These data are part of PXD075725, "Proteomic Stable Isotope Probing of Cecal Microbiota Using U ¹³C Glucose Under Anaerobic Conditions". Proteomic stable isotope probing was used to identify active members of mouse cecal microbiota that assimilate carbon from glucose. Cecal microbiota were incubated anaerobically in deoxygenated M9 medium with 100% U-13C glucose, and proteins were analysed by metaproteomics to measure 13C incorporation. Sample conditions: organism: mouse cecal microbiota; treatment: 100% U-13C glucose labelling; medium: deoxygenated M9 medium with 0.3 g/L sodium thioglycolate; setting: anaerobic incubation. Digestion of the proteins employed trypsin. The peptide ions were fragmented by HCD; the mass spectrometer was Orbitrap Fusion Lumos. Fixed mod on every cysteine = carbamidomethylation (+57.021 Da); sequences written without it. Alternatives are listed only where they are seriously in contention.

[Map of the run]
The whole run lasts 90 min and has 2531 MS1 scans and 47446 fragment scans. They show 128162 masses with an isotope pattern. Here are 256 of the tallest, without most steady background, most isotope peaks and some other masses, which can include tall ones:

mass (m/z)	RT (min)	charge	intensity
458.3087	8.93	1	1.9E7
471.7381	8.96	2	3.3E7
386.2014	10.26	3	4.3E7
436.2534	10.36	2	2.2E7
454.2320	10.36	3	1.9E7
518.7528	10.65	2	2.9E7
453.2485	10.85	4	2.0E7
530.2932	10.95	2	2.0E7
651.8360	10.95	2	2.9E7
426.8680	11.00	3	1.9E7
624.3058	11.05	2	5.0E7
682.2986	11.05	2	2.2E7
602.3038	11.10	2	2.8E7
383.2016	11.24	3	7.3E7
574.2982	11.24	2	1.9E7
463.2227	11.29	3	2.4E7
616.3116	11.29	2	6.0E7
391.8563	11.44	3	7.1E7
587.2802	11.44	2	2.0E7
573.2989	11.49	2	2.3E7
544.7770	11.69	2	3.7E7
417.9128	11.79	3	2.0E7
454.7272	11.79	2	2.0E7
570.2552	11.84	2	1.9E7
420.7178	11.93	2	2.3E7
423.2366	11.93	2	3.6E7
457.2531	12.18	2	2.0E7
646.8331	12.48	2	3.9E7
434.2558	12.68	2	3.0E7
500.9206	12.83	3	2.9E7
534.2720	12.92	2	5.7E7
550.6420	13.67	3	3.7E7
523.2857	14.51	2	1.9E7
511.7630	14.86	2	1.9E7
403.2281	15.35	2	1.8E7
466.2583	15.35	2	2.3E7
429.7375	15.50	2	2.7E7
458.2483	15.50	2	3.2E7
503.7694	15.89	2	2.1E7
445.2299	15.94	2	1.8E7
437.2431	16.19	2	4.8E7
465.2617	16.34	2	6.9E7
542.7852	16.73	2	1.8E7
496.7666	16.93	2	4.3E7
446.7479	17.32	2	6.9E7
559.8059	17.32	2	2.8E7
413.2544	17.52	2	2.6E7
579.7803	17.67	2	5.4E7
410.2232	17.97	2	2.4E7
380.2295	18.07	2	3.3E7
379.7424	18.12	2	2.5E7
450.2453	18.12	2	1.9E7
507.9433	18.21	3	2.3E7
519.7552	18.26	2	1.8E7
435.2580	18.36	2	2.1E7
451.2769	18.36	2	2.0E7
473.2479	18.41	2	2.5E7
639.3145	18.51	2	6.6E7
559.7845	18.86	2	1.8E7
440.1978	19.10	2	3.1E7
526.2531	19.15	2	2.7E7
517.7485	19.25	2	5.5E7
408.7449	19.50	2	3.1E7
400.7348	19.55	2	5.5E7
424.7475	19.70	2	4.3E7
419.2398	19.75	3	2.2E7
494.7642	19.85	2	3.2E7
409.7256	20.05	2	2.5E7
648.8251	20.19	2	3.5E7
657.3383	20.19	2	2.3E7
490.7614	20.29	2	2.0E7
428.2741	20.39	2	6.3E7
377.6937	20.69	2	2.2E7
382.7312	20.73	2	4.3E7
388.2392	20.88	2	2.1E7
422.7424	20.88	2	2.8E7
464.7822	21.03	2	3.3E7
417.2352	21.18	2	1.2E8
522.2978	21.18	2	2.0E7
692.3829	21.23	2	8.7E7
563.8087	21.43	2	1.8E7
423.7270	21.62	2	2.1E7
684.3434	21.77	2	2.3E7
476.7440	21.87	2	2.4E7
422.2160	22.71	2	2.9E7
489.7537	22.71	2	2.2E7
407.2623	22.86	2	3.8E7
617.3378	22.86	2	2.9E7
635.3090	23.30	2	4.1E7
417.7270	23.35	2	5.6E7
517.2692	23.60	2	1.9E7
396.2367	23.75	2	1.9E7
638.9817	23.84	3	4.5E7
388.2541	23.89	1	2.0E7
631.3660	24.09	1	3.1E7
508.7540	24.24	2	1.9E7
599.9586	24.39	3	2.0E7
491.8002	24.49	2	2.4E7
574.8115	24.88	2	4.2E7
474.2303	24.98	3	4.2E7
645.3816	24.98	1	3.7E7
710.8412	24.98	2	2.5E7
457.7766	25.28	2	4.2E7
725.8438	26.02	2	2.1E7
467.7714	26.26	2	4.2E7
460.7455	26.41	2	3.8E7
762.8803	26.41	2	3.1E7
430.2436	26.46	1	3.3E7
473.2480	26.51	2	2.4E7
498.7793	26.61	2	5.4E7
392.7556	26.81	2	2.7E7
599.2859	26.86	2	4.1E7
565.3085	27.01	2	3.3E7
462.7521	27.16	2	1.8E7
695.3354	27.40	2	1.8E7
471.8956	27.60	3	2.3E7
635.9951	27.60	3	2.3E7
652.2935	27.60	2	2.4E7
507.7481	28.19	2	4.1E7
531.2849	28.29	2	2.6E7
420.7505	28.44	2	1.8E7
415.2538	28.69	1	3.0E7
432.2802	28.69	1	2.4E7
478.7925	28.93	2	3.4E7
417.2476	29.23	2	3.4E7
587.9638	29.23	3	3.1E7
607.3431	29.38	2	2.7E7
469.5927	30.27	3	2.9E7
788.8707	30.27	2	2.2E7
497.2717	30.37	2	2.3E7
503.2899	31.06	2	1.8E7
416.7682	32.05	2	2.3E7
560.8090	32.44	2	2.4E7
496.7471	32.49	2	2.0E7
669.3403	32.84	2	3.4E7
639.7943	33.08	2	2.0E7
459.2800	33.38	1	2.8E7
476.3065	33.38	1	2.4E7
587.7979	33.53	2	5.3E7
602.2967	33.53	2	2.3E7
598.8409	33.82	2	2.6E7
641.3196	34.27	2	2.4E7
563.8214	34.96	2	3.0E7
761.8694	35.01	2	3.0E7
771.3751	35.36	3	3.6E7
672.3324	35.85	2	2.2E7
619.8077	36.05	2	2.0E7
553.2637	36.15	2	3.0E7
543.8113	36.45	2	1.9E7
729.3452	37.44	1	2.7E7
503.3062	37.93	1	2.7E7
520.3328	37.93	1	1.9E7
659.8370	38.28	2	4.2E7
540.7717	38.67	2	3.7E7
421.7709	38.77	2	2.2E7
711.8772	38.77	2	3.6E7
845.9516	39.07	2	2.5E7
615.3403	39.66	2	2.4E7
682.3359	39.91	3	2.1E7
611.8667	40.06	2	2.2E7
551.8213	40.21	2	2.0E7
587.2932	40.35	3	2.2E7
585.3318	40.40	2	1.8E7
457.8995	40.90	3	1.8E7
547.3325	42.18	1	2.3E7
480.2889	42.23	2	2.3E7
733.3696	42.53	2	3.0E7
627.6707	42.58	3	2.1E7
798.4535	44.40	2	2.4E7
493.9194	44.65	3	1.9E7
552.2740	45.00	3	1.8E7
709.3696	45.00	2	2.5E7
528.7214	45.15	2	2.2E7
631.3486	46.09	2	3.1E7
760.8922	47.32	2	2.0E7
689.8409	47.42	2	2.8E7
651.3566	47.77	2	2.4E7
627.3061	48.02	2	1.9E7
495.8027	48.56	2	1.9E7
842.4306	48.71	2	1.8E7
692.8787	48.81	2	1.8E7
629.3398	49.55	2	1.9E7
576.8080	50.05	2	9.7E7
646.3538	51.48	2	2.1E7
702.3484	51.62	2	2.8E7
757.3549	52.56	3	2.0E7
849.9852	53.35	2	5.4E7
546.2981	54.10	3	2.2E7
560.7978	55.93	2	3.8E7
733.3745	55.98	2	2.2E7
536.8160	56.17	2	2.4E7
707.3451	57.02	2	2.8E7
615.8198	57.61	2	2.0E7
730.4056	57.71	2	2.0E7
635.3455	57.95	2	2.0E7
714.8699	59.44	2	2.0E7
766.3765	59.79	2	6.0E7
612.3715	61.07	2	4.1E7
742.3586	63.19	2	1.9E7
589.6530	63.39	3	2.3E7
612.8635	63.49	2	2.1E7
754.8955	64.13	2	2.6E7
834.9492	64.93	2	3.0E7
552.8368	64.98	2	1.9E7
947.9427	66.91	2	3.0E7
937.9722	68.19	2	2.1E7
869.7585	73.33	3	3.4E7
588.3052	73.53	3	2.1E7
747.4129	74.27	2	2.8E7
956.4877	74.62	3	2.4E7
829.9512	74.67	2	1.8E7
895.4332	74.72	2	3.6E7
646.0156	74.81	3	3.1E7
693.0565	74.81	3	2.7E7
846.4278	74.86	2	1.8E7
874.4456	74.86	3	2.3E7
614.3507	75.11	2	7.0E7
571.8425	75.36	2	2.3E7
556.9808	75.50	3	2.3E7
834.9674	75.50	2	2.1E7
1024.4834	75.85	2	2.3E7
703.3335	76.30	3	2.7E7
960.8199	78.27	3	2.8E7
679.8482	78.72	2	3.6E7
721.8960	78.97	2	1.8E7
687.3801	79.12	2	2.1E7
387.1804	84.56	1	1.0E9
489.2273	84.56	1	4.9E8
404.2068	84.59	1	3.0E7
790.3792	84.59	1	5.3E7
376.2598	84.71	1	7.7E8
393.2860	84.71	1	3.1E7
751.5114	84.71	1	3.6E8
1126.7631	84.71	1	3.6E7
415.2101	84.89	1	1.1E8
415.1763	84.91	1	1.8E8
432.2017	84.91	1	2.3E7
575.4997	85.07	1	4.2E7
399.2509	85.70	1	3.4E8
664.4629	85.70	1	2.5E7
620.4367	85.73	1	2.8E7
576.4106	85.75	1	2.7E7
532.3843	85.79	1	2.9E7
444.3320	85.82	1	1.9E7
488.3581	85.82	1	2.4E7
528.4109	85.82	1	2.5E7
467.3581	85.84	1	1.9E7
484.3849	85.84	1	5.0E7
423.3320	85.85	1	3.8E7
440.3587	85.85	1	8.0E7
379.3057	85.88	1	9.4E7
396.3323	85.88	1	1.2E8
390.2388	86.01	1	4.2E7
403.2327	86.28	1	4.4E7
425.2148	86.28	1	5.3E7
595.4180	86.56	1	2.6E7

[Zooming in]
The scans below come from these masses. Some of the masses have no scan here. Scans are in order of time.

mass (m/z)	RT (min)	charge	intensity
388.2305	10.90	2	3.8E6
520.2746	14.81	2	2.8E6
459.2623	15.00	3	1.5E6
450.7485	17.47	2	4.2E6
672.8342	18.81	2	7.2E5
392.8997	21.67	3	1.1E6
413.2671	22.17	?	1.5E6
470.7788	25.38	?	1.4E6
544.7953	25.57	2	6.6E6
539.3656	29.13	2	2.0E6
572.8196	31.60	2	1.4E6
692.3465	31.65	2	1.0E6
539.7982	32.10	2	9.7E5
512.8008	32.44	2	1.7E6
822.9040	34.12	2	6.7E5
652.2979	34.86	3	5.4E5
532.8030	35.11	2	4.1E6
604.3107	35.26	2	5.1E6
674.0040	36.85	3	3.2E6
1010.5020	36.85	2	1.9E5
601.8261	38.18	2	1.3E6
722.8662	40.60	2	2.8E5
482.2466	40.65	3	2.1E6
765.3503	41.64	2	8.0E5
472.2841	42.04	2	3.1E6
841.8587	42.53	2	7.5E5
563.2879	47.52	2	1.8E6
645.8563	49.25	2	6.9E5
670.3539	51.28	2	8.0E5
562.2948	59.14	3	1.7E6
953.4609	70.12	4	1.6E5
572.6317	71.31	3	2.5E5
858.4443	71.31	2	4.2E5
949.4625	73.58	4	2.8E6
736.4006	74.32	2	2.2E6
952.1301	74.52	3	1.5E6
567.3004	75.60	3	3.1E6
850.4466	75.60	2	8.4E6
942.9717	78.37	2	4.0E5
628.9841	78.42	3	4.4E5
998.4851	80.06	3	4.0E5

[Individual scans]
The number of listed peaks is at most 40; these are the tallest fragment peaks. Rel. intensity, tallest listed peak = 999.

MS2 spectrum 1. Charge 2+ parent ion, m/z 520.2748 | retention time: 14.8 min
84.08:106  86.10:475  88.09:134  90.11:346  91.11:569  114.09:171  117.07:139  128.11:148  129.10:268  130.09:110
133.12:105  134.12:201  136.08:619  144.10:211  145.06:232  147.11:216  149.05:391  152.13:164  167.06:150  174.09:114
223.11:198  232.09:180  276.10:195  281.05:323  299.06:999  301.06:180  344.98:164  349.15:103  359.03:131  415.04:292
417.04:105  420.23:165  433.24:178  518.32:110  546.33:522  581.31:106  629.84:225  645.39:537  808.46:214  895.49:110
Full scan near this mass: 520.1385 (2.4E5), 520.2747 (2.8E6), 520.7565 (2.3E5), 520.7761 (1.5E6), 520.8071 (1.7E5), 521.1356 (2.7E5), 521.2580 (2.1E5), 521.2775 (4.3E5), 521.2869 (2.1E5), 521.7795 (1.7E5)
Labelled peaks: K-NH3 immonium at 84.08 | L/I immonium at 86.10 | a2 at 117.07 | y1-H2O at 129.10 | y1-NH3 at 130.09 | Y immonium at 136.08 | b2 at 145.06 | y1 at 147.11 | b3 at 232.09 | y4 at 433.24 | y5 at 546.33 | y6 at 645.39 | y7 at 808.46 | y8 at 895.49
Possible sequences:
#1 SGSYVLNATK (99%)

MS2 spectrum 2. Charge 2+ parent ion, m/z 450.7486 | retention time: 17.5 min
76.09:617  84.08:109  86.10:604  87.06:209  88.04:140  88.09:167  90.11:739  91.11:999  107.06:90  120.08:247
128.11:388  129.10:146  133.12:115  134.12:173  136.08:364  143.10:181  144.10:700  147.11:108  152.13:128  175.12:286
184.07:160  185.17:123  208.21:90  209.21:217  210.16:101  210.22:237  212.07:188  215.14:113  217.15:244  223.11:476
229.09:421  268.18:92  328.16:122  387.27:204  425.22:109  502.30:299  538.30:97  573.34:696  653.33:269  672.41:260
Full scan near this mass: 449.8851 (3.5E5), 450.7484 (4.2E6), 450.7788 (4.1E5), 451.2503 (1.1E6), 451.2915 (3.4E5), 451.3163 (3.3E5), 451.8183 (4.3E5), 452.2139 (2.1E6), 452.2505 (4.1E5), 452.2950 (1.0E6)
Labelled peaks: L/I immonium at 86.10 | a1 at 87.06 | D immonium at 88.04 | y1 at 175.12 | b2-NH3 at 212.07 | b2 at 229.09 | b3 at 328.16 | y3 at 387.27 | y4 at 502.30 | y5 at 573.34 | y6 at 672.41
Possible sequences:
#1 NNVADIVR (99%)

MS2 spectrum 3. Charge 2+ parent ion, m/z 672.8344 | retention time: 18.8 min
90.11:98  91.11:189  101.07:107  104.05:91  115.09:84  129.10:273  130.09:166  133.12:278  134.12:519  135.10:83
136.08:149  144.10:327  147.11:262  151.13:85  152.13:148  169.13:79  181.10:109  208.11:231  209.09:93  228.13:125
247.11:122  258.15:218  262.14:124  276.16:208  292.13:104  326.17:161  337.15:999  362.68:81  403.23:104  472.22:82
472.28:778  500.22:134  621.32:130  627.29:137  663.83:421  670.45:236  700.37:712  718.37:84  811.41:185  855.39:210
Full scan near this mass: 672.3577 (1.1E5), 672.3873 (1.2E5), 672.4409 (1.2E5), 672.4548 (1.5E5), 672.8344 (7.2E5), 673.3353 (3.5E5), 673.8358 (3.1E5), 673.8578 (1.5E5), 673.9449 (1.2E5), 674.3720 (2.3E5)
Labelled peaks: a1 at 101.07 | M immonium at 104.05 | y1-H2O at 129.10 | y1-NH3 at 130.09 | Y immonium at 136.08 | y1 at 147.11 | b2-H2O at 208.11 | b2-NH3 at 209.09 | y2-H2O at 258.15 | y2 at 276.16 | int(QY) at 292.13 | int(PVE) at 326.17 | b3-NH3 at 337.15 | y4 at 472.28 | b4-NH3 at 500.22 | b5-H2O at 627.29 | precursor-H2O²⁺ at 663.83 | y6 at 700.37 | y7-NH3 at 811.41 | b7-H2O at 855.39
Possible sequences:
#1 QPQYQPMPVEK (90%)

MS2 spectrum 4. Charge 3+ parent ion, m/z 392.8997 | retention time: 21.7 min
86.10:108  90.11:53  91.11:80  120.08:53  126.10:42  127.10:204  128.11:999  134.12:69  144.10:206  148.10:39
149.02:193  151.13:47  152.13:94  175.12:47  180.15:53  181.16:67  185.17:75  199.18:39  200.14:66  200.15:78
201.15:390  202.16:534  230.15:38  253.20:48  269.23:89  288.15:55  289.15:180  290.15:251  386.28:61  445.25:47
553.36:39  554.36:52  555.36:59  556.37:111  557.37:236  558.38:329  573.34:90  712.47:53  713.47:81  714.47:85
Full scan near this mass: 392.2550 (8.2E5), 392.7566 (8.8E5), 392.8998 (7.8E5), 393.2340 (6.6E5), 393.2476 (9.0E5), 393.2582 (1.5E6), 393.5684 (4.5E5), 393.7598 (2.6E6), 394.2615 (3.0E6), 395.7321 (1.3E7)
Labelled peaks: L/I immonium at 86.10 | y1 at 175.12 | a2 at 200.14
Possible sequences:
#1 NLPQVHTIVR (60%)

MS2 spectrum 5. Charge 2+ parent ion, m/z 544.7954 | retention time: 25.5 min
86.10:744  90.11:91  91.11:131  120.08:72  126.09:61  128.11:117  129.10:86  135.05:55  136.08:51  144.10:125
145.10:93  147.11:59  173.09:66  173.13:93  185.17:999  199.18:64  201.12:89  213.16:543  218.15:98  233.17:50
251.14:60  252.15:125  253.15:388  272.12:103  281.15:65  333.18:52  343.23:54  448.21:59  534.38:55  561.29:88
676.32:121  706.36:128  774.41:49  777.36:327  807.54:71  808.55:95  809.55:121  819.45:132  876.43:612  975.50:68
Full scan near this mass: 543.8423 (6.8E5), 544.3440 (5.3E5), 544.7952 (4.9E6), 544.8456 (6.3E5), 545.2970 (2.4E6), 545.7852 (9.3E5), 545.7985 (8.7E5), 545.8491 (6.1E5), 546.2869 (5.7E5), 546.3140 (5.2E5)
Labelled peaks: L/I immonium at 86.10 | y1-H2O at 129.10 | y1 at 147.11 | a2 at 185.17 | y2-NH3 at 201.12 | b2 at 213.16 | y2 at 218.15 | y5²⁺ at 281.15 | y3 at 333.18 | y4 at 448.21 | y5 at 561.29 | y6 at 676.32 | y7 at 777.36 | y8 at 876.43 | y9 at 975.50
Possible sequences:
#1 IVVTDIDDAK (99%)

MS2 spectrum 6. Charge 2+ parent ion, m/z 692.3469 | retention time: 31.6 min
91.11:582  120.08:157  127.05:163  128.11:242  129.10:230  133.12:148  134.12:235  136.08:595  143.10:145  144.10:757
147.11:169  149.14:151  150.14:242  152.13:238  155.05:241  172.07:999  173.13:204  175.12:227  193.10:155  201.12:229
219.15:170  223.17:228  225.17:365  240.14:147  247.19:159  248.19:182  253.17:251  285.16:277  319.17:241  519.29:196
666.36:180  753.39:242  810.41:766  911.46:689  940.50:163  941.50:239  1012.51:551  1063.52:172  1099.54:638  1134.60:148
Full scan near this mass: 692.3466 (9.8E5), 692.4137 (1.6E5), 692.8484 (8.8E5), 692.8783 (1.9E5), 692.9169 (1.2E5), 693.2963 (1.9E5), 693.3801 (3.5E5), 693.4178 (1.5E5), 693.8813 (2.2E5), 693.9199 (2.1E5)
Labelled peaks: F immonium at 120.08 | b2-NH3 at 155.05 | b2 at 172.07 | int(LS-CO) at 173.13 | y1 at 175.12 | int(LS) at 201.12 | b3 at 285.16 | y3 at 319.17 | y5 at 519.29 | y6 at 666.36 | y7 at 753.39 | y8 at 810.41 | y9 at 911.46 | y10 at 1012.51 | y11 at 1099.54
Possible sequences:
#1 GNLSTTGSFSISGR (99%)

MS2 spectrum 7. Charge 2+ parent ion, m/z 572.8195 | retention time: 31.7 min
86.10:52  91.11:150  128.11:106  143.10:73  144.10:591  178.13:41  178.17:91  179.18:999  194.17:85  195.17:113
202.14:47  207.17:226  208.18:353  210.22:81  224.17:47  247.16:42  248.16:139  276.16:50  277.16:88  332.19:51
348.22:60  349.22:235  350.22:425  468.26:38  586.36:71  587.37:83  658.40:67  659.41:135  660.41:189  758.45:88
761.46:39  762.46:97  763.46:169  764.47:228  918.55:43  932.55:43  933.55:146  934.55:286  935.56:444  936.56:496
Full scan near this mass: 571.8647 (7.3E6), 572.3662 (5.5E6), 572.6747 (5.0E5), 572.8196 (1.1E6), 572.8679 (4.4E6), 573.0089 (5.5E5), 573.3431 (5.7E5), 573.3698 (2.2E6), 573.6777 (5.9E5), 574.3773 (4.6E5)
Labelled peaks: L/I immonium at 86.10 | y5 at 586.36
Possible sequences:
#1 ESASIAIQVAR (60%)

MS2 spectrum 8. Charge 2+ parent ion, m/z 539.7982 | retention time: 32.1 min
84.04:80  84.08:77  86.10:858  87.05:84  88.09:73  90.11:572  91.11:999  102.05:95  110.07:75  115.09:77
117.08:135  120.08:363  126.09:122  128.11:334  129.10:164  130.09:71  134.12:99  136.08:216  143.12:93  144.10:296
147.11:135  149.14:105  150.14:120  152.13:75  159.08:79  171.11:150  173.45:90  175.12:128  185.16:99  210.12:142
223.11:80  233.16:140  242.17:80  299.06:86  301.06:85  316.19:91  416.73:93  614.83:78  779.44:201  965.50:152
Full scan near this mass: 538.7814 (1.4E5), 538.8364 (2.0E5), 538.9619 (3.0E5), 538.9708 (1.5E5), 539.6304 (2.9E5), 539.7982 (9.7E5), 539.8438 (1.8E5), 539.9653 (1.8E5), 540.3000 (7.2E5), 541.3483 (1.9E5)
Labelled peaks: E-H2O immonium at 84.04 | L/I immonium at 86.10 | E immonium at 102.05 | F immonium at 120.08 | a2 at 143.12 | b2 at 171.11 | y1 at 175.12 | y7 at 779.44 | y9 at 965.50
Possible sequences:
#1 LGEGSTFIVR (90%)

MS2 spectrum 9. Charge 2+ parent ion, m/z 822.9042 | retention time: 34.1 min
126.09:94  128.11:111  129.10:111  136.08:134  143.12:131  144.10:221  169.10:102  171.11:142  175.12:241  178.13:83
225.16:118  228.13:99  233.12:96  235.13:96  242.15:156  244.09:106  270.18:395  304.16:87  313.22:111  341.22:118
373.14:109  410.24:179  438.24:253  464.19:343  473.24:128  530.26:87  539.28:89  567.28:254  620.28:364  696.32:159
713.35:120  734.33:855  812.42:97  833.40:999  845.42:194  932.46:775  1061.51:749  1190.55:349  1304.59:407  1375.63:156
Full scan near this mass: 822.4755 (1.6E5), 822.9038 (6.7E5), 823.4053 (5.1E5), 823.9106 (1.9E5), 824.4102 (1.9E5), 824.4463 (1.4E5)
Labelled peaks: a2 at 129.10 | int(GL-CO) at 143.12 | int(GL) at 171.11 | y1 at 175.12 | int(GLA) at 242.15 | int(NE) at 244.09 | b3 at 270.18 | y2 at 304.16 | a4 at 313.22 | b4 at 341.22 | int(NEE) at 373.14 | b5-NH3 at 438.24 | y3 at 464.19 | b6-NH3 at 567.28 | y5 at 620.28 | b7-NH3 at 696.32 | b7 at 713.35 | y6 at 734.33 | b8 at 812.42 | y7 at 833.40 | y8 at 932.46 | y9 at 1061.51 | y10 at 1190.55 | y11 at 1304.59 | y12 at 1375.63
Possible sequences:
#1 VGLANEEVVNGVCER (99%)

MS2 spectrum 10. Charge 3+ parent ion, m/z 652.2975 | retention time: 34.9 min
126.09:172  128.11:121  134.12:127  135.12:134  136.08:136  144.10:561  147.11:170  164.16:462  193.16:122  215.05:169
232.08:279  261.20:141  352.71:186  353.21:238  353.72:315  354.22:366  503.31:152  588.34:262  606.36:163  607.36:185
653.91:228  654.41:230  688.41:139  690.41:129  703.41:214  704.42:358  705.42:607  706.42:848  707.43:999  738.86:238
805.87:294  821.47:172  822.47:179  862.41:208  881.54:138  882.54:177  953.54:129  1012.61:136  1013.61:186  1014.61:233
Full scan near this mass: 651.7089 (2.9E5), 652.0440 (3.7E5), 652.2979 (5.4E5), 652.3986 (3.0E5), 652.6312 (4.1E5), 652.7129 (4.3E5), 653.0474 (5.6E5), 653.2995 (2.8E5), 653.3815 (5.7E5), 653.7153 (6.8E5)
Labelled peaks: Y immonium at 136.08 | y1 at 147.11 | b2 at 232.08 | y14²⁺ at 805.87 | y15²⁺ at 862.41
Possible sequences:
#1 ACLSCGATYHVEFNPTK (60%)

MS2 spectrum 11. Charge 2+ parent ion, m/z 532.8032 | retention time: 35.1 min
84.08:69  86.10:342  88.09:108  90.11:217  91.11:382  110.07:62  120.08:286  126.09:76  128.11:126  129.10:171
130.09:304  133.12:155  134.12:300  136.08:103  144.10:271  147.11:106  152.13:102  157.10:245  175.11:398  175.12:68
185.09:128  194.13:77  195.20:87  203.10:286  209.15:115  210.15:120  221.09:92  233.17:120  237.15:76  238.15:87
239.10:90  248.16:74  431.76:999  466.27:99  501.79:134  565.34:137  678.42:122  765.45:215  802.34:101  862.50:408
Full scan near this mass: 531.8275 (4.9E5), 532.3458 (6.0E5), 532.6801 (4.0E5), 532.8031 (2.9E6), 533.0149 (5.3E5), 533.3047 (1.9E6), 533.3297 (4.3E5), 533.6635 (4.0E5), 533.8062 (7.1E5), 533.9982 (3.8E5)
Labelled peaks: K-NH3 immonium at 84.08 | L/I immonium at 86.10 | F immonium at 120.08 | y1-H2O at 129.10 | y1-NH3 at 130.09 | y1 at 147.11 | a2 at 175.11 | b2-H2O at 185.09 | b2 at 203.10 | y2 at 248.16 | y8²⁺ at 431.76 | y4 at 466.27 | y5 at 565.34 | y6 at 678.42 | y7 at 765.45 | y8 at 862.50
Possible sequences:
#1 TTPSIVAFTK (99%)

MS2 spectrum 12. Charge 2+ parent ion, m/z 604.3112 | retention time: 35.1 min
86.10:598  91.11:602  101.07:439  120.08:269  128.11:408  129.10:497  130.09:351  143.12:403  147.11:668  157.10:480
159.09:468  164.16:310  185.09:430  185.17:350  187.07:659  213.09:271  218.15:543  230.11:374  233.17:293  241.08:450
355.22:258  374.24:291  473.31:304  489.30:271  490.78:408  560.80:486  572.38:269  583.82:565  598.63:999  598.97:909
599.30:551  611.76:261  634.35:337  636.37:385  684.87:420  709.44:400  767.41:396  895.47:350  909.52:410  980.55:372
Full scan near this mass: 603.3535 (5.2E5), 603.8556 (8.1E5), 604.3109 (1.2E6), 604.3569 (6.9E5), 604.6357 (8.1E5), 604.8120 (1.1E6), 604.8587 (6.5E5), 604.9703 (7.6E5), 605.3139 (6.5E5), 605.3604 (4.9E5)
Labelled peaks: L/I immonium at 86.10 | Q immonium at 101.07 | F immonium at 120.08 | y1-H2O at 129.10 | y1-NH3 at 130.09 | y1 at 147.11 | a2 at 157.10 | b2 at 185.09 | y5 at 489.30 | y10²⁺ at 560.80 | y6 at 636.37 | y7 at 767.41 | y8 at 895.47
Possible sequences:
#1 SPQQMFGAITK (99%)
Probably mixed in: QEGETTWAAEHVVGVAK [z=3] - y2 at 218.15 | y4 at 374.24 | y5 at 473.31 | y6 at 572.38 | y7 at 709.44 | y9 at 909.52 | y10 at 980.55

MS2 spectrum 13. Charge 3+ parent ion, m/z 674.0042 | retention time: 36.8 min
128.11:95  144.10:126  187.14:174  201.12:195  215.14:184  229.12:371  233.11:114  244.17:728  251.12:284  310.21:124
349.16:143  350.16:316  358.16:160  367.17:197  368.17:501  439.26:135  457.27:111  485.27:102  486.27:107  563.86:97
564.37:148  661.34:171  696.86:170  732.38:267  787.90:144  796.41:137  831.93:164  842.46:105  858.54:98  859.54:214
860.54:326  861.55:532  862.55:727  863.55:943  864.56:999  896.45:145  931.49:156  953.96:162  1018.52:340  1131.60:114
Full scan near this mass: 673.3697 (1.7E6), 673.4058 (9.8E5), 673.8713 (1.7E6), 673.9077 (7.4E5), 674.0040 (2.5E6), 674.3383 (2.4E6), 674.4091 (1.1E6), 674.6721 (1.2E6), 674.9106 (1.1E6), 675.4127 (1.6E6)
Labelled peaks: a2 at 201.12 | b2 at 229.12 | y2 at 244.17 | b3 at 358.16 | y13²⁺ at 661.34 | y14²⁺ at 696.86 | y15²⁺ at 732.38 | y16-NH3²⁺ at 787.90 | y16²⁺ at 796.41 | y17²⁺ at 831.93 | y8 at 842.46 | y18²⁺ at 896.45 | y19²⁺ at 953.96
Possible sequences:
#1 LDEAQAAGADHVGGEELIPK (90%)

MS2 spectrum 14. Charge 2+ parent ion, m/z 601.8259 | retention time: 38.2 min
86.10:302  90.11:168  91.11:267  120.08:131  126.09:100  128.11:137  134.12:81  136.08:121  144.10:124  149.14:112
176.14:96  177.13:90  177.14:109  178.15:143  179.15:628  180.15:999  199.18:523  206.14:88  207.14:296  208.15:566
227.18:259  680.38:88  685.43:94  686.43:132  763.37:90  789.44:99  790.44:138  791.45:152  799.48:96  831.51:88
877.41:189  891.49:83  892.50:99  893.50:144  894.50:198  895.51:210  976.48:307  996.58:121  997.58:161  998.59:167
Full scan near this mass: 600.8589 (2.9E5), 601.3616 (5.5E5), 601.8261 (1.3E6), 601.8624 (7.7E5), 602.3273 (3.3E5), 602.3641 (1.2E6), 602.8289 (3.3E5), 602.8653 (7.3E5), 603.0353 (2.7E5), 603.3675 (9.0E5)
Labelled peaks: L/I immonium at 86.10 | a2 at 199.18 | b2 at 227.18 | y6 at 763.37 | y7 at 877.41 | y8 at 976.48
Possible sequences:
#1 LIVNDVECIK (45%)
#2 LIVNDVECLK (45%)

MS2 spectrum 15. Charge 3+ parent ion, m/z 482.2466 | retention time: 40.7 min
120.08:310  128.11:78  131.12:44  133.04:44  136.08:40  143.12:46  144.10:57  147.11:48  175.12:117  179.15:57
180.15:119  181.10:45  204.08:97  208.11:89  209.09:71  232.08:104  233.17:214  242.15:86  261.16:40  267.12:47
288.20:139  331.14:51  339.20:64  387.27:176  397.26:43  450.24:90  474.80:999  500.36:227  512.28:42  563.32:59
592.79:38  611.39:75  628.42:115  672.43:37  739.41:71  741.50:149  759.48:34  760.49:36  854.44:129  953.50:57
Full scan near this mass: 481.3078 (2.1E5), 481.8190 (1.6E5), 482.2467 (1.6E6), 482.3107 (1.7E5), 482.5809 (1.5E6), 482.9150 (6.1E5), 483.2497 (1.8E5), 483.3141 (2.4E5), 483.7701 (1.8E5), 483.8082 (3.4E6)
Labelled peaks: F immonium at 120.08 | C(cam) immonium at 133.04 | y1 at 147.11 | a2 at 233.17 | b2 at 261.16 | int(CAV) at 331.14 | y3 at 397.26 | y4 at 512.28 | y11²⁺ at 592.79 | y7 at 739.41 | y8 at 854.44 | y9 at 953.50
Possible sequences:
#1 FLCAVDGGLDHIK (99%)

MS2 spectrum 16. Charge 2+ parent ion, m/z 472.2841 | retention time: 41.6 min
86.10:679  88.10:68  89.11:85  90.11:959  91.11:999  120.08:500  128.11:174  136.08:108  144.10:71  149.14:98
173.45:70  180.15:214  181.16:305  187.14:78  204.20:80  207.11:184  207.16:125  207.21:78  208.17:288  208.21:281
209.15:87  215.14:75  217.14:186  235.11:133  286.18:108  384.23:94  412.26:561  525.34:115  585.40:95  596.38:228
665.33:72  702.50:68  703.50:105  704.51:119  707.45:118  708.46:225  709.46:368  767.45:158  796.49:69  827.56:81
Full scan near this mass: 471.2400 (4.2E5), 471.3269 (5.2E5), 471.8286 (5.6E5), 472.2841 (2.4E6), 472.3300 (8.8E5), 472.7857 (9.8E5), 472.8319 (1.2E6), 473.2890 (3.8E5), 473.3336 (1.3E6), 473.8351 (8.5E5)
Labelled peaks: L/I immonium at 86.10 | F immonium at 120.08 | a2 at 207.11 | b2 at 235.11 | y4 at 412.26 | y5 at 525.34 | y6 at 596.38 | y7 at 709.46 | y8 at 796.49
Possible sequences:
#1 FSIALPPAK (99%)

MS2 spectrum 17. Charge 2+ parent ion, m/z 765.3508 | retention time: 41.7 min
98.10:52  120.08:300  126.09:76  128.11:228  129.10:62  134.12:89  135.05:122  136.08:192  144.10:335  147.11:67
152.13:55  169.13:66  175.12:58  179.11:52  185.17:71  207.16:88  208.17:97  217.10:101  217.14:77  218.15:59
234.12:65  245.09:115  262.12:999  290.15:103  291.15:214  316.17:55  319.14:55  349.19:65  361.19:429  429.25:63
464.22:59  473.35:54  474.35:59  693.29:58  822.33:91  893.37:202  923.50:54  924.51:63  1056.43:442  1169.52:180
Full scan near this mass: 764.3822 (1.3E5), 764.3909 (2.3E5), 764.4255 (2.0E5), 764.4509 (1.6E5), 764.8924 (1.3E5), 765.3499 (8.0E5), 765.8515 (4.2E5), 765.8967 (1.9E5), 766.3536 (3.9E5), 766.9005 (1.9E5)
Labelled peaks: F immonium at 120.08 | y1-H2O at 129.10 | Y immonium at 136.08 | y1 at 147.11 | y2 at 218.15 | a2 at 234.12 | b2-NH3 at 245.09 | b2 at 262.12 | y3 at 349.19 | b3 at 361.19 | y4 at 464.22 | y6 at 693.29 | y7 at 822.33 | y8 at 893.37 | y9 at 1056.43 | y10 at 1169.52
Possible sequences:
#1 FNVIYAENDDMAK (99%)

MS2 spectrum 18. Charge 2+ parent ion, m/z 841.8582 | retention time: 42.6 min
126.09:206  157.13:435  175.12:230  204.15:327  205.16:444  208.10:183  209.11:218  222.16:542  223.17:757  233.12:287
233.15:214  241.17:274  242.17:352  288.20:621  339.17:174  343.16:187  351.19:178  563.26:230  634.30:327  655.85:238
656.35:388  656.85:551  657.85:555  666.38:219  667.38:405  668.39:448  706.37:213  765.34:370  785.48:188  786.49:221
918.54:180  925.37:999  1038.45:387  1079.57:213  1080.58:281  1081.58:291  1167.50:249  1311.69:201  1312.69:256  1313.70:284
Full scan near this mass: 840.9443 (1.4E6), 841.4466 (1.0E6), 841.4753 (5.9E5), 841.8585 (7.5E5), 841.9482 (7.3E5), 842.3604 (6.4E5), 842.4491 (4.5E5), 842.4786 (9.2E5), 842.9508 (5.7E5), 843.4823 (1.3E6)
Labelled peaks: a2 at 157.13 | y1 at 175.12 | y2 at 288.20 | y4 at 563.26 | y5 at 634.30 | y6 at 765.34 | y7 at 925.37 | y8 at 1038.45 | y9 at 1167.50
Possible sequences:
#1 ALGGGCEICMACDIR (99%)

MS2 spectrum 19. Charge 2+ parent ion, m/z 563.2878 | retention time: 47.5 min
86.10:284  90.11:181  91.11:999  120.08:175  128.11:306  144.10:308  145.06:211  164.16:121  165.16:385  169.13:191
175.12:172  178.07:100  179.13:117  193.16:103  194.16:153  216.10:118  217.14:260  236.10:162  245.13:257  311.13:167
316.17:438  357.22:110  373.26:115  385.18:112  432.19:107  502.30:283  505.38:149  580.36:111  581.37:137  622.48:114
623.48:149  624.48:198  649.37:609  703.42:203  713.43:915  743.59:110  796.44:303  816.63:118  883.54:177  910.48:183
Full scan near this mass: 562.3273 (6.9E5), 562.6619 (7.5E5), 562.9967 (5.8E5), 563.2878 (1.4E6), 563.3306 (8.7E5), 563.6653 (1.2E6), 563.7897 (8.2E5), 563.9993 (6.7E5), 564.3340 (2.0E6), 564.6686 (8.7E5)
Labelled peaks: F immonium at 120.08 | b2 at 145.06 | y1 at 175.12 | b3 at 216.10 | y3 at 373.26 | y4 at 502.30 | y5 at 649.37 | y6 at 796.44 | y7 at 910.48
Possible sequences:
#1 SGANFFEVVR (99%)

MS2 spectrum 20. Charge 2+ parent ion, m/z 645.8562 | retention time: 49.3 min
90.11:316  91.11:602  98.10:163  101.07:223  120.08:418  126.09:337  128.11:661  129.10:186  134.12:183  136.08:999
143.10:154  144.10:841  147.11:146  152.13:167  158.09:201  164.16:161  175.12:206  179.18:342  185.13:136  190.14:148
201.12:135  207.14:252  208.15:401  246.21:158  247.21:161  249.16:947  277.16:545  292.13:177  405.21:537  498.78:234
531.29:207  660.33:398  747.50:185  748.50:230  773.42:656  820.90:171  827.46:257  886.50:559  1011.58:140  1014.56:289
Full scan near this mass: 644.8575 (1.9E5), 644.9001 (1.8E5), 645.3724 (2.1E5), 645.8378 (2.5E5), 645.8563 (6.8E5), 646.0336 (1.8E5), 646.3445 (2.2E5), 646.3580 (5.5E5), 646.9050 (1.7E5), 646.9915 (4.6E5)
Labelled peaks: a1 at 101.07 | Y immonium at 136.08 | y1-NH3 at 158.09 | y1 at 175.12 | b2 at 292.13 | b3 at 405.21 | y4 at 531.29 | y5 at 660.33 | y6 at 773.42 | y7 at 886.50
Possible sequences:
#1 QYLIIEEINR (99%)

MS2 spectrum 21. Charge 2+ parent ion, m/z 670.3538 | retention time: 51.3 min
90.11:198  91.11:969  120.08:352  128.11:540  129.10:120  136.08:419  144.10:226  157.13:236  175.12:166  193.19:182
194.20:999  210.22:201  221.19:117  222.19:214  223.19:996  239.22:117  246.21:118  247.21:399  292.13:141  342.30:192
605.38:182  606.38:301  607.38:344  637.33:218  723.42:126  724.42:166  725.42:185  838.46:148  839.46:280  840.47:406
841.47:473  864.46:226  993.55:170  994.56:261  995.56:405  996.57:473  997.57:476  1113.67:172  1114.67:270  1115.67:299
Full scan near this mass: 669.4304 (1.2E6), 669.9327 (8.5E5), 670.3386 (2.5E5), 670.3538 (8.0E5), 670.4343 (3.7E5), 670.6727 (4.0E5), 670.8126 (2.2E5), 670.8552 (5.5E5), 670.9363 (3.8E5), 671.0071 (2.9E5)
Labelled peaks: F immonium at 120.08 | Y immonium at 136.08 | a2 at 157.13 | y1 at 175.12 | y5 at 637.33 | y7 at 864.46
Possible sequences:
#1 AIYQNISFIDR (50%)

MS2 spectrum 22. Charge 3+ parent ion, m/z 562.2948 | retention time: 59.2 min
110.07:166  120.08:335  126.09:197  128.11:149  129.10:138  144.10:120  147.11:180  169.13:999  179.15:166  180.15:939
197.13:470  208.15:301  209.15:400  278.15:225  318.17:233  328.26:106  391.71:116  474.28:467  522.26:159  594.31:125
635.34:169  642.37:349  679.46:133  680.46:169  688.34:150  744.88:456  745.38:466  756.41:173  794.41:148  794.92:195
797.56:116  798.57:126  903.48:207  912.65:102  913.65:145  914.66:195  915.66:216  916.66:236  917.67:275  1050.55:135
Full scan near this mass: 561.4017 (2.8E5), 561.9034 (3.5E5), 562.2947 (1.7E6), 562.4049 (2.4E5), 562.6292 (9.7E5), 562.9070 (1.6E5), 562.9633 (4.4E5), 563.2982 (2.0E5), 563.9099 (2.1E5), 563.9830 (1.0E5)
Labelled peaks: H immonium at 110.07 | F immonium at 120.08 | y1-H2O at 129.10 | y1 at 147.11 | a2 at 169.13 | b2 at 197.13 | y2 at 278.15 | b6²⁺ at 318.17 | b7²⁺ at 391.71 | y4 at 474.28 | b9²⁺ at 522.26 | y10²⁺ at 594.31 | b6 at 635.34 | y6 at 642.37 | y12²⁺ at 688.34 | y13²⁺ at 744.88 | y13²⁺ iso1 at 745.38 | y7 at 756.41 | y14²⁺ at 794.41 | y14²⁺ iso1 at 794.92 | y8 at 903.48 | y9 at 1050.55
Possible sequences:
#1 PVIGMHFFNPAPVMK (99%)

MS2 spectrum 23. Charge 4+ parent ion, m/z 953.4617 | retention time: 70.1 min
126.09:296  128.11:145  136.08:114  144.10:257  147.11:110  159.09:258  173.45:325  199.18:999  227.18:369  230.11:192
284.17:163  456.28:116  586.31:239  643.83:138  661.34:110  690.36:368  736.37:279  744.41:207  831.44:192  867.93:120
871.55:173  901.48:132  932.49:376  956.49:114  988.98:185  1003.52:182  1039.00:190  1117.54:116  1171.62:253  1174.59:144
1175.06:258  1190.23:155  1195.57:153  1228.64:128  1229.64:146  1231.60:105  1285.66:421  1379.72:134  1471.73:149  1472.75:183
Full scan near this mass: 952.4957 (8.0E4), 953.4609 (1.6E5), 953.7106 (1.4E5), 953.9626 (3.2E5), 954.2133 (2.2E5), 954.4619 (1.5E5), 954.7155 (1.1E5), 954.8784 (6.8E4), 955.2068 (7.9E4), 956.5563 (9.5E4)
Labelled peaks: Y immonium at 136.08 | y1 at 147.11 | W immonium at 159.09 | a2 at 199.18 | b2 at 227.18 | int(TQ) at 230.11 | y2 at 284.17 | b4 at 456.28 | y11²⁺ at 586.31 | y14²⁺ at 736.37 | y6 at 744.41 | y7 at 831.44 | b15²⁺ at 867.93 | y8 at 932.49 | y9 at 1003.52 | y20²⁺ at 1039.00 | y11 at 1171.62 | y23²⁺ at 1175.06 | y33³⁺ at 1195.57 | y12 at 1228.64 | y12 iso1 at 1229.64 | y24²⁺ at 1231.60 | y13 at 1285.66 | y14 at 1471.73
Possible sequences:
#1 LITQLFGEHM[+15.9949]YISNATGCSSIWGGPAATSPYTVHK (90%)

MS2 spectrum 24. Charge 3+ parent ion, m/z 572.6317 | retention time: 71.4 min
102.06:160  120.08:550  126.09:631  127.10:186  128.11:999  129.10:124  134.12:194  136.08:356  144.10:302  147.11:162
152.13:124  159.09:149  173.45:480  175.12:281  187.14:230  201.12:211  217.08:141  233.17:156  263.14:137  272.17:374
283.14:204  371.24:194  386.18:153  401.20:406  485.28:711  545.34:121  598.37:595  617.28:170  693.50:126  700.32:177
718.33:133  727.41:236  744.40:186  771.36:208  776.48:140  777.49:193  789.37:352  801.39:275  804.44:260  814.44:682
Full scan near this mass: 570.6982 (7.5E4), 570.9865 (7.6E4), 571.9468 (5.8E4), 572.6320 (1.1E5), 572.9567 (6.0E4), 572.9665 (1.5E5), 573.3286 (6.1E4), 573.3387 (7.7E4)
Labelled peaks: E immonium at 102.06 | y1 at 175.12 | y2 at 272.17 | y3 at 371.24 | y4 at 485.28 | y5 at 598.37 | b5 at 617.28 | b6-H2O at 700.32 | b6 at 718.33 | y6 at 727.41 | b7-H2O at 771.36 | b7 at 789.37 | y7 at 814.44
Possible sequences:
#1 M[+15.9949]PCLVTALSELNVPR (98%)

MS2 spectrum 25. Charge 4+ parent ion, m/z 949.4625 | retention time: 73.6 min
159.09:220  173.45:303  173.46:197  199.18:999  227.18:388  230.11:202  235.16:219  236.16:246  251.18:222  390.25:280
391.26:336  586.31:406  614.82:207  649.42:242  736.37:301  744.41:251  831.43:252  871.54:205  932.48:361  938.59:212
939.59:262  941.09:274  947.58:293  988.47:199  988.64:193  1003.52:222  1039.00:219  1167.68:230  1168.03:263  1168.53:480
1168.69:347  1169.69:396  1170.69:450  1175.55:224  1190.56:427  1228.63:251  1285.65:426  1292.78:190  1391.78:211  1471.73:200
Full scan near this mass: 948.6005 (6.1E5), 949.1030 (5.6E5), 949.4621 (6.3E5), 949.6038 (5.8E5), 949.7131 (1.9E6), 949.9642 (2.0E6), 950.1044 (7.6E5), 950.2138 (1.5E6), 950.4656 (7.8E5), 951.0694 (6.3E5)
Compared with scan 23, the neutral mass is about 16.00 Da lighter. Shared peaks include scan 23's y8, y9, y11²⁺, y12, y13, y14, y14²⁺ and y20²⁺.
Labelled peaks: W immonium at 159.09 | a2 at 199.18 | b2 at 227.18 | int(TQ) at 230.11 | y11²⁺ at 586.31 | y12²⁺ at 614.82 | y14²⁺ at 736.37 | y6 at 744.41 | y7 at 831.43 | y8 at 932.48 | y19²⁺ at 988.47 | y9 at 1003.52 | y20²⁺ at 1039.00 | y12 at 1228.63 | y13 at 1285.65 | y14 at 1471.73
Possible sequences:
#1 LITQLFGEHMYISNATGCSSIWGGPAATSPYTVHK (90%)

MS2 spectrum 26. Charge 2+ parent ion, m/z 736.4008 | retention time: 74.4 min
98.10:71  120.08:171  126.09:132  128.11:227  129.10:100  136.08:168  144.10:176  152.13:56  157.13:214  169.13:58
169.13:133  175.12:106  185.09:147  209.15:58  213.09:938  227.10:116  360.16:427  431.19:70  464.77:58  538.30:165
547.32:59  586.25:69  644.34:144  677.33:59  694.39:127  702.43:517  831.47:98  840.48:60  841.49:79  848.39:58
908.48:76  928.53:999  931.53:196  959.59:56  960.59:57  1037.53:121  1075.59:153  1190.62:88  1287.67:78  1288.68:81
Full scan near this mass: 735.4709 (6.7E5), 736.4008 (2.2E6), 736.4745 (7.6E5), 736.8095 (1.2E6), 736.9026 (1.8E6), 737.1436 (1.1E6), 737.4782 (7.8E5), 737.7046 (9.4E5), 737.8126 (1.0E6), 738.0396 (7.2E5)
Labelled peaks: F immonium at 120.08 | a2 at 157.13 | y1 at 175.12 | int(PD-CO) at 185.09 | int(PD) at 213.09 | int(PE) at 227.10 | int(PDF) at 360.16 | y8²⁺ at 464.77 | y9²⁺ at 538.30 | int(PDFPE) at 586.25 | y11²⁺ at 644.34 | y6 at 702.43 | y7 at 831.47 | y8 at 928.53 | b10 at 1037.53 | y9 at 1075.59 | y10 at 1190.62 | y11 at 1287.67 | y11 iso1 at 1288.68
Possible sequences:
#1 AIPDFPEPGIIFR (99%)

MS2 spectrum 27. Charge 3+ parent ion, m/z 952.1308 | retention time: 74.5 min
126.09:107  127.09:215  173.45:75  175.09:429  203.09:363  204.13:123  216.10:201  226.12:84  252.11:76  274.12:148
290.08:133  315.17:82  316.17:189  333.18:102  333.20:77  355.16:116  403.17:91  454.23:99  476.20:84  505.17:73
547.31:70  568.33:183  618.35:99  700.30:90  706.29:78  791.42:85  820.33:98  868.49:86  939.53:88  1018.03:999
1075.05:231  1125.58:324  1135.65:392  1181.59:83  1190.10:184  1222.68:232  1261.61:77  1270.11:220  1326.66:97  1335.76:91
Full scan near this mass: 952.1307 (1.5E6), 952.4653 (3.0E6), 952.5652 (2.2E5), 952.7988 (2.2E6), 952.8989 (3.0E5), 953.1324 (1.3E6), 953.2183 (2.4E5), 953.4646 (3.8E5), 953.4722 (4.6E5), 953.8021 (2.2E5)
Labelled peaks: a2 at 175.09 | b2 at 203.09 | y2 at 204.13 | int(TN) at 216.10 | int(PQ) at 226.12 | int(LC) at 274.12 | int(CE) at 290.08 | y3-H2O at 315.17 | b3 at 316.17 | y3 at 333.18 | int(PQE) at 355.16 | int(LCE) at 403.17 | int(PQEV) at 454.23 | b4 at 476.20 | int(CETN) at 505.17 | y5 at 547.31 | y11²⁺ at 568.33 | y6 at 618.35 | int(PQEVMD) at 700.30 | b6 at 706.29 | y15²⁺ at 791.42 | b7 at 820.33 | y8 at 868.49 | y9 at 939.53 | y19²⁺ at 1018.03 | y20²⁺ at 1075.05 | y21²⁺ at 1125.58 | y11 at 1135.65 | y22-NH3²⁺ at 1181.59 | y22²⁺ at 1190.10 | y12 at 1222.68 | b23²⁺ at 1261.61 | y23²⁺ at 1270.11 | y24²⁺ at 1326.66 | y13 at 1335.76
Possible sequences:
#1 AMLCETNPQEVMDLSPVAHLATIEGK (99%)

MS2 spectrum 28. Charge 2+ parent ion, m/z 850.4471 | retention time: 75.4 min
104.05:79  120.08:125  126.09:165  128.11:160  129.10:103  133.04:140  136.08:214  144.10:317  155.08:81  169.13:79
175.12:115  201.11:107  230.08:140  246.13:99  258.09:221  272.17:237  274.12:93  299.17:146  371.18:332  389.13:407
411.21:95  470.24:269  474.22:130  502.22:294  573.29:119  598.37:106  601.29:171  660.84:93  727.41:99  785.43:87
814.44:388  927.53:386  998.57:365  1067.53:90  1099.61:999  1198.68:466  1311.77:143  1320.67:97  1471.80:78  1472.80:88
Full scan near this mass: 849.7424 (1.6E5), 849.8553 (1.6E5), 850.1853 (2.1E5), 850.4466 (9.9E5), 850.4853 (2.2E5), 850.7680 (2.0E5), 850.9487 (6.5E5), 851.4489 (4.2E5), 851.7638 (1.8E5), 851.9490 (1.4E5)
Compared with scan 24, this peptide measures about 15.99 Da lighter. Shared peaks include scan 24's y1, y2, y5, y6 and y7. Shifted by that mass: that scan's b5 to 601.29.
Labelled peaks: M immonium at 104.05 | C(cam) immonium at 133.04 | y1 at 175.12 | a2 at 201.11 | int(CL-CO) at 246.13 | int(PC) at 258.09 | y2 at 272.17 | int(CL) at 274.12 | int(PCL) at 371.18 | b3 at 389.13 | int(PCLV) at 470.24 | a4 at 474.22 | b4 at 502.22 | a5 at 573.29 | y5 at 598.37 | b5 at 601.29 | y6 at 727.41 | y7 at 814.44 | y8 at 927.53 | y9 at 998.57 | y10 at 1099.61 | y11 at 1198.68 | y12 at 1311.77 | y13 at 1471.80 | y13 iso1 at 1472.80
Possible sequences:
#1 MPCLVTALSELNVPR (99%)

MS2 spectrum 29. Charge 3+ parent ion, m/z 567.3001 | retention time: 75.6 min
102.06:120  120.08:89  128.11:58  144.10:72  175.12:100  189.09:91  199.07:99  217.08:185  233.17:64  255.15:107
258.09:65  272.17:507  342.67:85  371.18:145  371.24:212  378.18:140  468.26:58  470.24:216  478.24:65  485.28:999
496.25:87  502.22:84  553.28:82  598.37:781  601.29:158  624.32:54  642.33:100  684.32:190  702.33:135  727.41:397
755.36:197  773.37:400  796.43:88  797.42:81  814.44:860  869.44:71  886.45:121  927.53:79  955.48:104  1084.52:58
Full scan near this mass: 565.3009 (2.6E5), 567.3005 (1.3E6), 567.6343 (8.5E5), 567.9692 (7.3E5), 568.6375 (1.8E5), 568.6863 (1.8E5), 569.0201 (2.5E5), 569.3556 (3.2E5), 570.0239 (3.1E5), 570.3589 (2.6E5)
The same neutral mass as scan 28, in a different charge state and at about the same time. The peaks in common include that scan's b4, b5, y1, y2, y5, y6, y7 and y8.
Labelled peaks: E immonium at 102.06 | y1 at 175.12 | int(SE-CO) at 189.09 | int(SE-H2O) at 199.07 | int(SE) at 217.08 | y2-NH3 at 255.15 | int(PC) at 258.09 | y2 at 272.17 | int(PCL) at 371.18 | y3 at 371.24 | y4-NH3 at 468.26 | int(PCLV) at 470.24 | y4 at 485.28 | b4 at 502.22 | y5 at 598.37 | b5 at 601.29 | int(PCLVTA) at 642.33 | b6-H2O at 684.32 | b6 at 702.33 | y6 at 727.41 | b7-H2O at 755.36 | b7 at 773.37 | y7-H2O at 796.43 | y7-NH3 at 797.42 | y7 at 814.44 | b8 at 886.45 | y8 at 927.53 | b9-H2O at 955.48 | b10-H2O at 1084.52
Possible sequences:
#1 MPCLVTALSELNVPR (98%)

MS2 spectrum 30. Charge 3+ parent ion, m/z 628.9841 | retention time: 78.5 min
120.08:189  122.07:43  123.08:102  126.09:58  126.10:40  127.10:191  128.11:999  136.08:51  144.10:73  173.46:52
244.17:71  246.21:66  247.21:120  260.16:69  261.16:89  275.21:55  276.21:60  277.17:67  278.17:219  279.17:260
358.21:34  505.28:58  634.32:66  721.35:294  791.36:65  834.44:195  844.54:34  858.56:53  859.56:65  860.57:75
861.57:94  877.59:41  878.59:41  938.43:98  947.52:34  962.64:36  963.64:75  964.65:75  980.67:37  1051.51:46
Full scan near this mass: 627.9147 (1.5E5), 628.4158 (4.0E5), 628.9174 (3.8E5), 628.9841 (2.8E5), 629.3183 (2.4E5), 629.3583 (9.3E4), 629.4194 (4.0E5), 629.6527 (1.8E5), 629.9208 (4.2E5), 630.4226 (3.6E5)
Labelled peaks: F immonium at 120.08 | Y immonium at 136.08 | y2 at 244.17 | y3 at 358.21 | y4 at 505.28 | y5 at 634.32 | b7 at 791.36 | b8 at 938.43 | y8 at 947.52
Possible sequences:
#1 YAGQEIEFVITEFNPK (75%)
#2 YAGQEIEFIVTEFNPK (10%)

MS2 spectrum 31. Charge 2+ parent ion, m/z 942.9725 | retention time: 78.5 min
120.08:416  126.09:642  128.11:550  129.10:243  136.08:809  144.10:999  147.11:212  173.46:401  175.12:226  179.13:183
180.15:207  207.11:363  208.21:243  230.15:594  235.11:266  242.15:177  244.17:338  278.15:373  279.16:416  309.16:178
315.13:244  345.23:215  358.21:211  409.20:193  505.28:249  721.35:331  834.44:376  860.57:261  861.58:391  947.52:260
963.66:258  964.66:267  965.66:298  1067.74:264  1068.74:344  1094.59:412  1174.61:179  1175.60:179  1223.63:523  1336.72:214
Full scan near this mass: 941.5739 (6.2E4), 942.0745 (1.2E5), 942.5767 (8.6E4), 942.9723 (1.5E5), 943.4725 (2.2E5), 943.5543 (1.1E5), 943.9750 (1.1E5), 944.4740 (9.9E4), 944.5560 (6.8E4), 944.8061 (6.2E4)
Labelled peaks: F immonium at 120.08 | y1-H2O at 129.10 | Y immonium at 136.08 | y1 at 147.11 | a2 at 207.11 | b2 at 235.11 | y2 at 244.17 | int(GQE) at 315.13 | y3 at 358.21 | y4 at 505.28 | y8 at 947.52 | y9 at 1094.59 | y10 at 1223.63 | y11 at 1336.72
Possible sequences:
#1 YAGQEIEFVITEFNPK (95%)

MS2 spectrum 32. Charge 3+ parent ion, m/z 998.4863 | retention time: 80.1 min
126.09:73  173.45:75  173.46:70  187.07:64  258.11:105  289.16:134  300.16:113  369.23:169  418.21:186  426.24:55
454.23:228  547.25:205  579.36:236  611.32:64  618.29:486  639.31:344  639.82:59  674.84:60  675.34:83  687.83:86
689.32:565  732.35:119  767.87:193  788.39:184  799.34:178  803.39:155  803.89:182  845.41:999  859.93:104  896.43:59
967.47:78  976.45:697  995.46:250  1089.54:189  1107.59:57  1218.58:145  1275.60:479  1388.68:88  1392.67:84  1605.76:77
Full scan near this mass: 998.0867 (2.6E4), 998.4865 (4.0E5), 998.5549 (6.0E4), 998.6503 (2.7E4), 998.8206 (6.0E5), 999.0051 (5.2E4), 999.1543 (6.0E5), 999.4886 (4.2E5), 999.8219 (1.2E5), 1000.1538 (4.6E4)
Labelled peaks: b2 at 187.07 | b3 at 258.11 | y3 at 289.16 | int(IGE) at 300.16 | y4 at 418.21 | a5 at 426.24 | b5 at 454.23 | y5 at 547.25 | a7 at 611.32 | y6 at 618.29 | b7 at 639.31 | y7 at 689.32 | y8 at 788.39 | b8 at 799.34 | y9 at 845.41 | a10 at 967.47 | y10 at 976.45 | b10 at 995.46 | y11 at 1089.54 | y12 at 1218.58 | y13 at 1275.60 | y14 at 1388.68 | b15 at 1392.67 | b18 at 1605.76
Possible sequences:
#1 GEAPVGQCPVGGPSVAAAIGEIMGVAAEEGGR (99%)

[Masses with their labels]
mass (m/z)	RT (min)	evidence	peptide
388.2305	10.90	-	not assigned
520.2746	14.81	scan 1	SGSYVLNATK
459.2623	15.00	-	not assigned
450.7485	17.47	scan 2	NNVADIVR
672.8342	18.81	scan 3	QPQYQPMPVEK
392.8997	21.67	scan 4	NLPQVHTIVR (uncertain)
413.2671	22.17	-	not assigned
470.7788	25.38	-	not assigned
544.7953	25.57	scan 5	IVVTDIDDAK
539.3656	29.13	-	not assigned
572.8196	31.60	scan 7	ESASIAIQVAR (uncertain)
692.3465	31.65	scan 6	GNLSTTGSFSISGR
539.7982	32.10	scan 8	LGEGSTFIVR
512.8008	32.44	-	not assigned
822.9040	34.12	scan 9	VGLANEEVVNGVCER
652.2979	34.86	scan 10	ACLSCGATYHVEFNPTK (uncertain)
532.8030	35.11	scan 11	TTPSIVAFTK
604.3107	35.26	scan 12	SPQQMFGAITK
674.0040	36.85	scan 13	LDEAQAAGADHVGGEELIPK
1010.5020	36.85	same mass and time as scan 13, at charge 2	LDEAQAAGADHVGGEELIPK
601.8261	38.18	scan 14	LIVNDVECIK (I or L uncertain)
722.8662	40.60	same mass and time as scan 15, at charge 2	FLCAVDGGLDHIK
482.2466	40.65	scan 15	FLCAVDGGLDHIK
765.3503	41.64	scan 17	FNVIYAENDDMAK
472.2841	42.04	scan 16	FSIALPPAK
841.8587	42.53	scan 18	ALGGGCEICMACDIR
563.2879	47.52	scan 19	SGANFFEVVR
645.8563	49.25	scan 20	QYLIIEEINR
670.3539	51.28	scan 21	AIYQNISFIDR (uncertain)
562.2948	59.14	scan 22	PVIGMHFFNPAPVMK
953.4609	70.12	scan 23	LITQLFGEHM[+15.9949]YISNATGCSSIWGGPAATSPYTVHK
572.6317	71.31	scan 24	M[+15.9949]PCLVTALSELNVPR
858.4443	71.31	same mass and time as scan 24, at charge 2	M[+15.9949]PCLVTALSELNVPR
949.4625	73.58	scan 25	LITQLFGEHMYISNATGCSSIWGGPAATSPYTVHK
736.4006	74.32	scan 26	AIPDFPEPGIIFR
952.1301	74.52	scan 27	AMLCETNPQEVMDLSPVAHLATIEGK
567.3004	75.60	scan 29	MPCLVTALSELNVPR
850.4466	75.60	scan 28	MPCLVTALSELNVPR
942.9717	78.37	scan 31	YAGQEIEFVITEFNPK
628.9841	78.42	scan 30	YAGQEIEFVITEFNPK (uncertain)
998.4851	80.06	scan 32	GEAPVGQCPVGGPSVAAAIGEIMGVAAEEGGR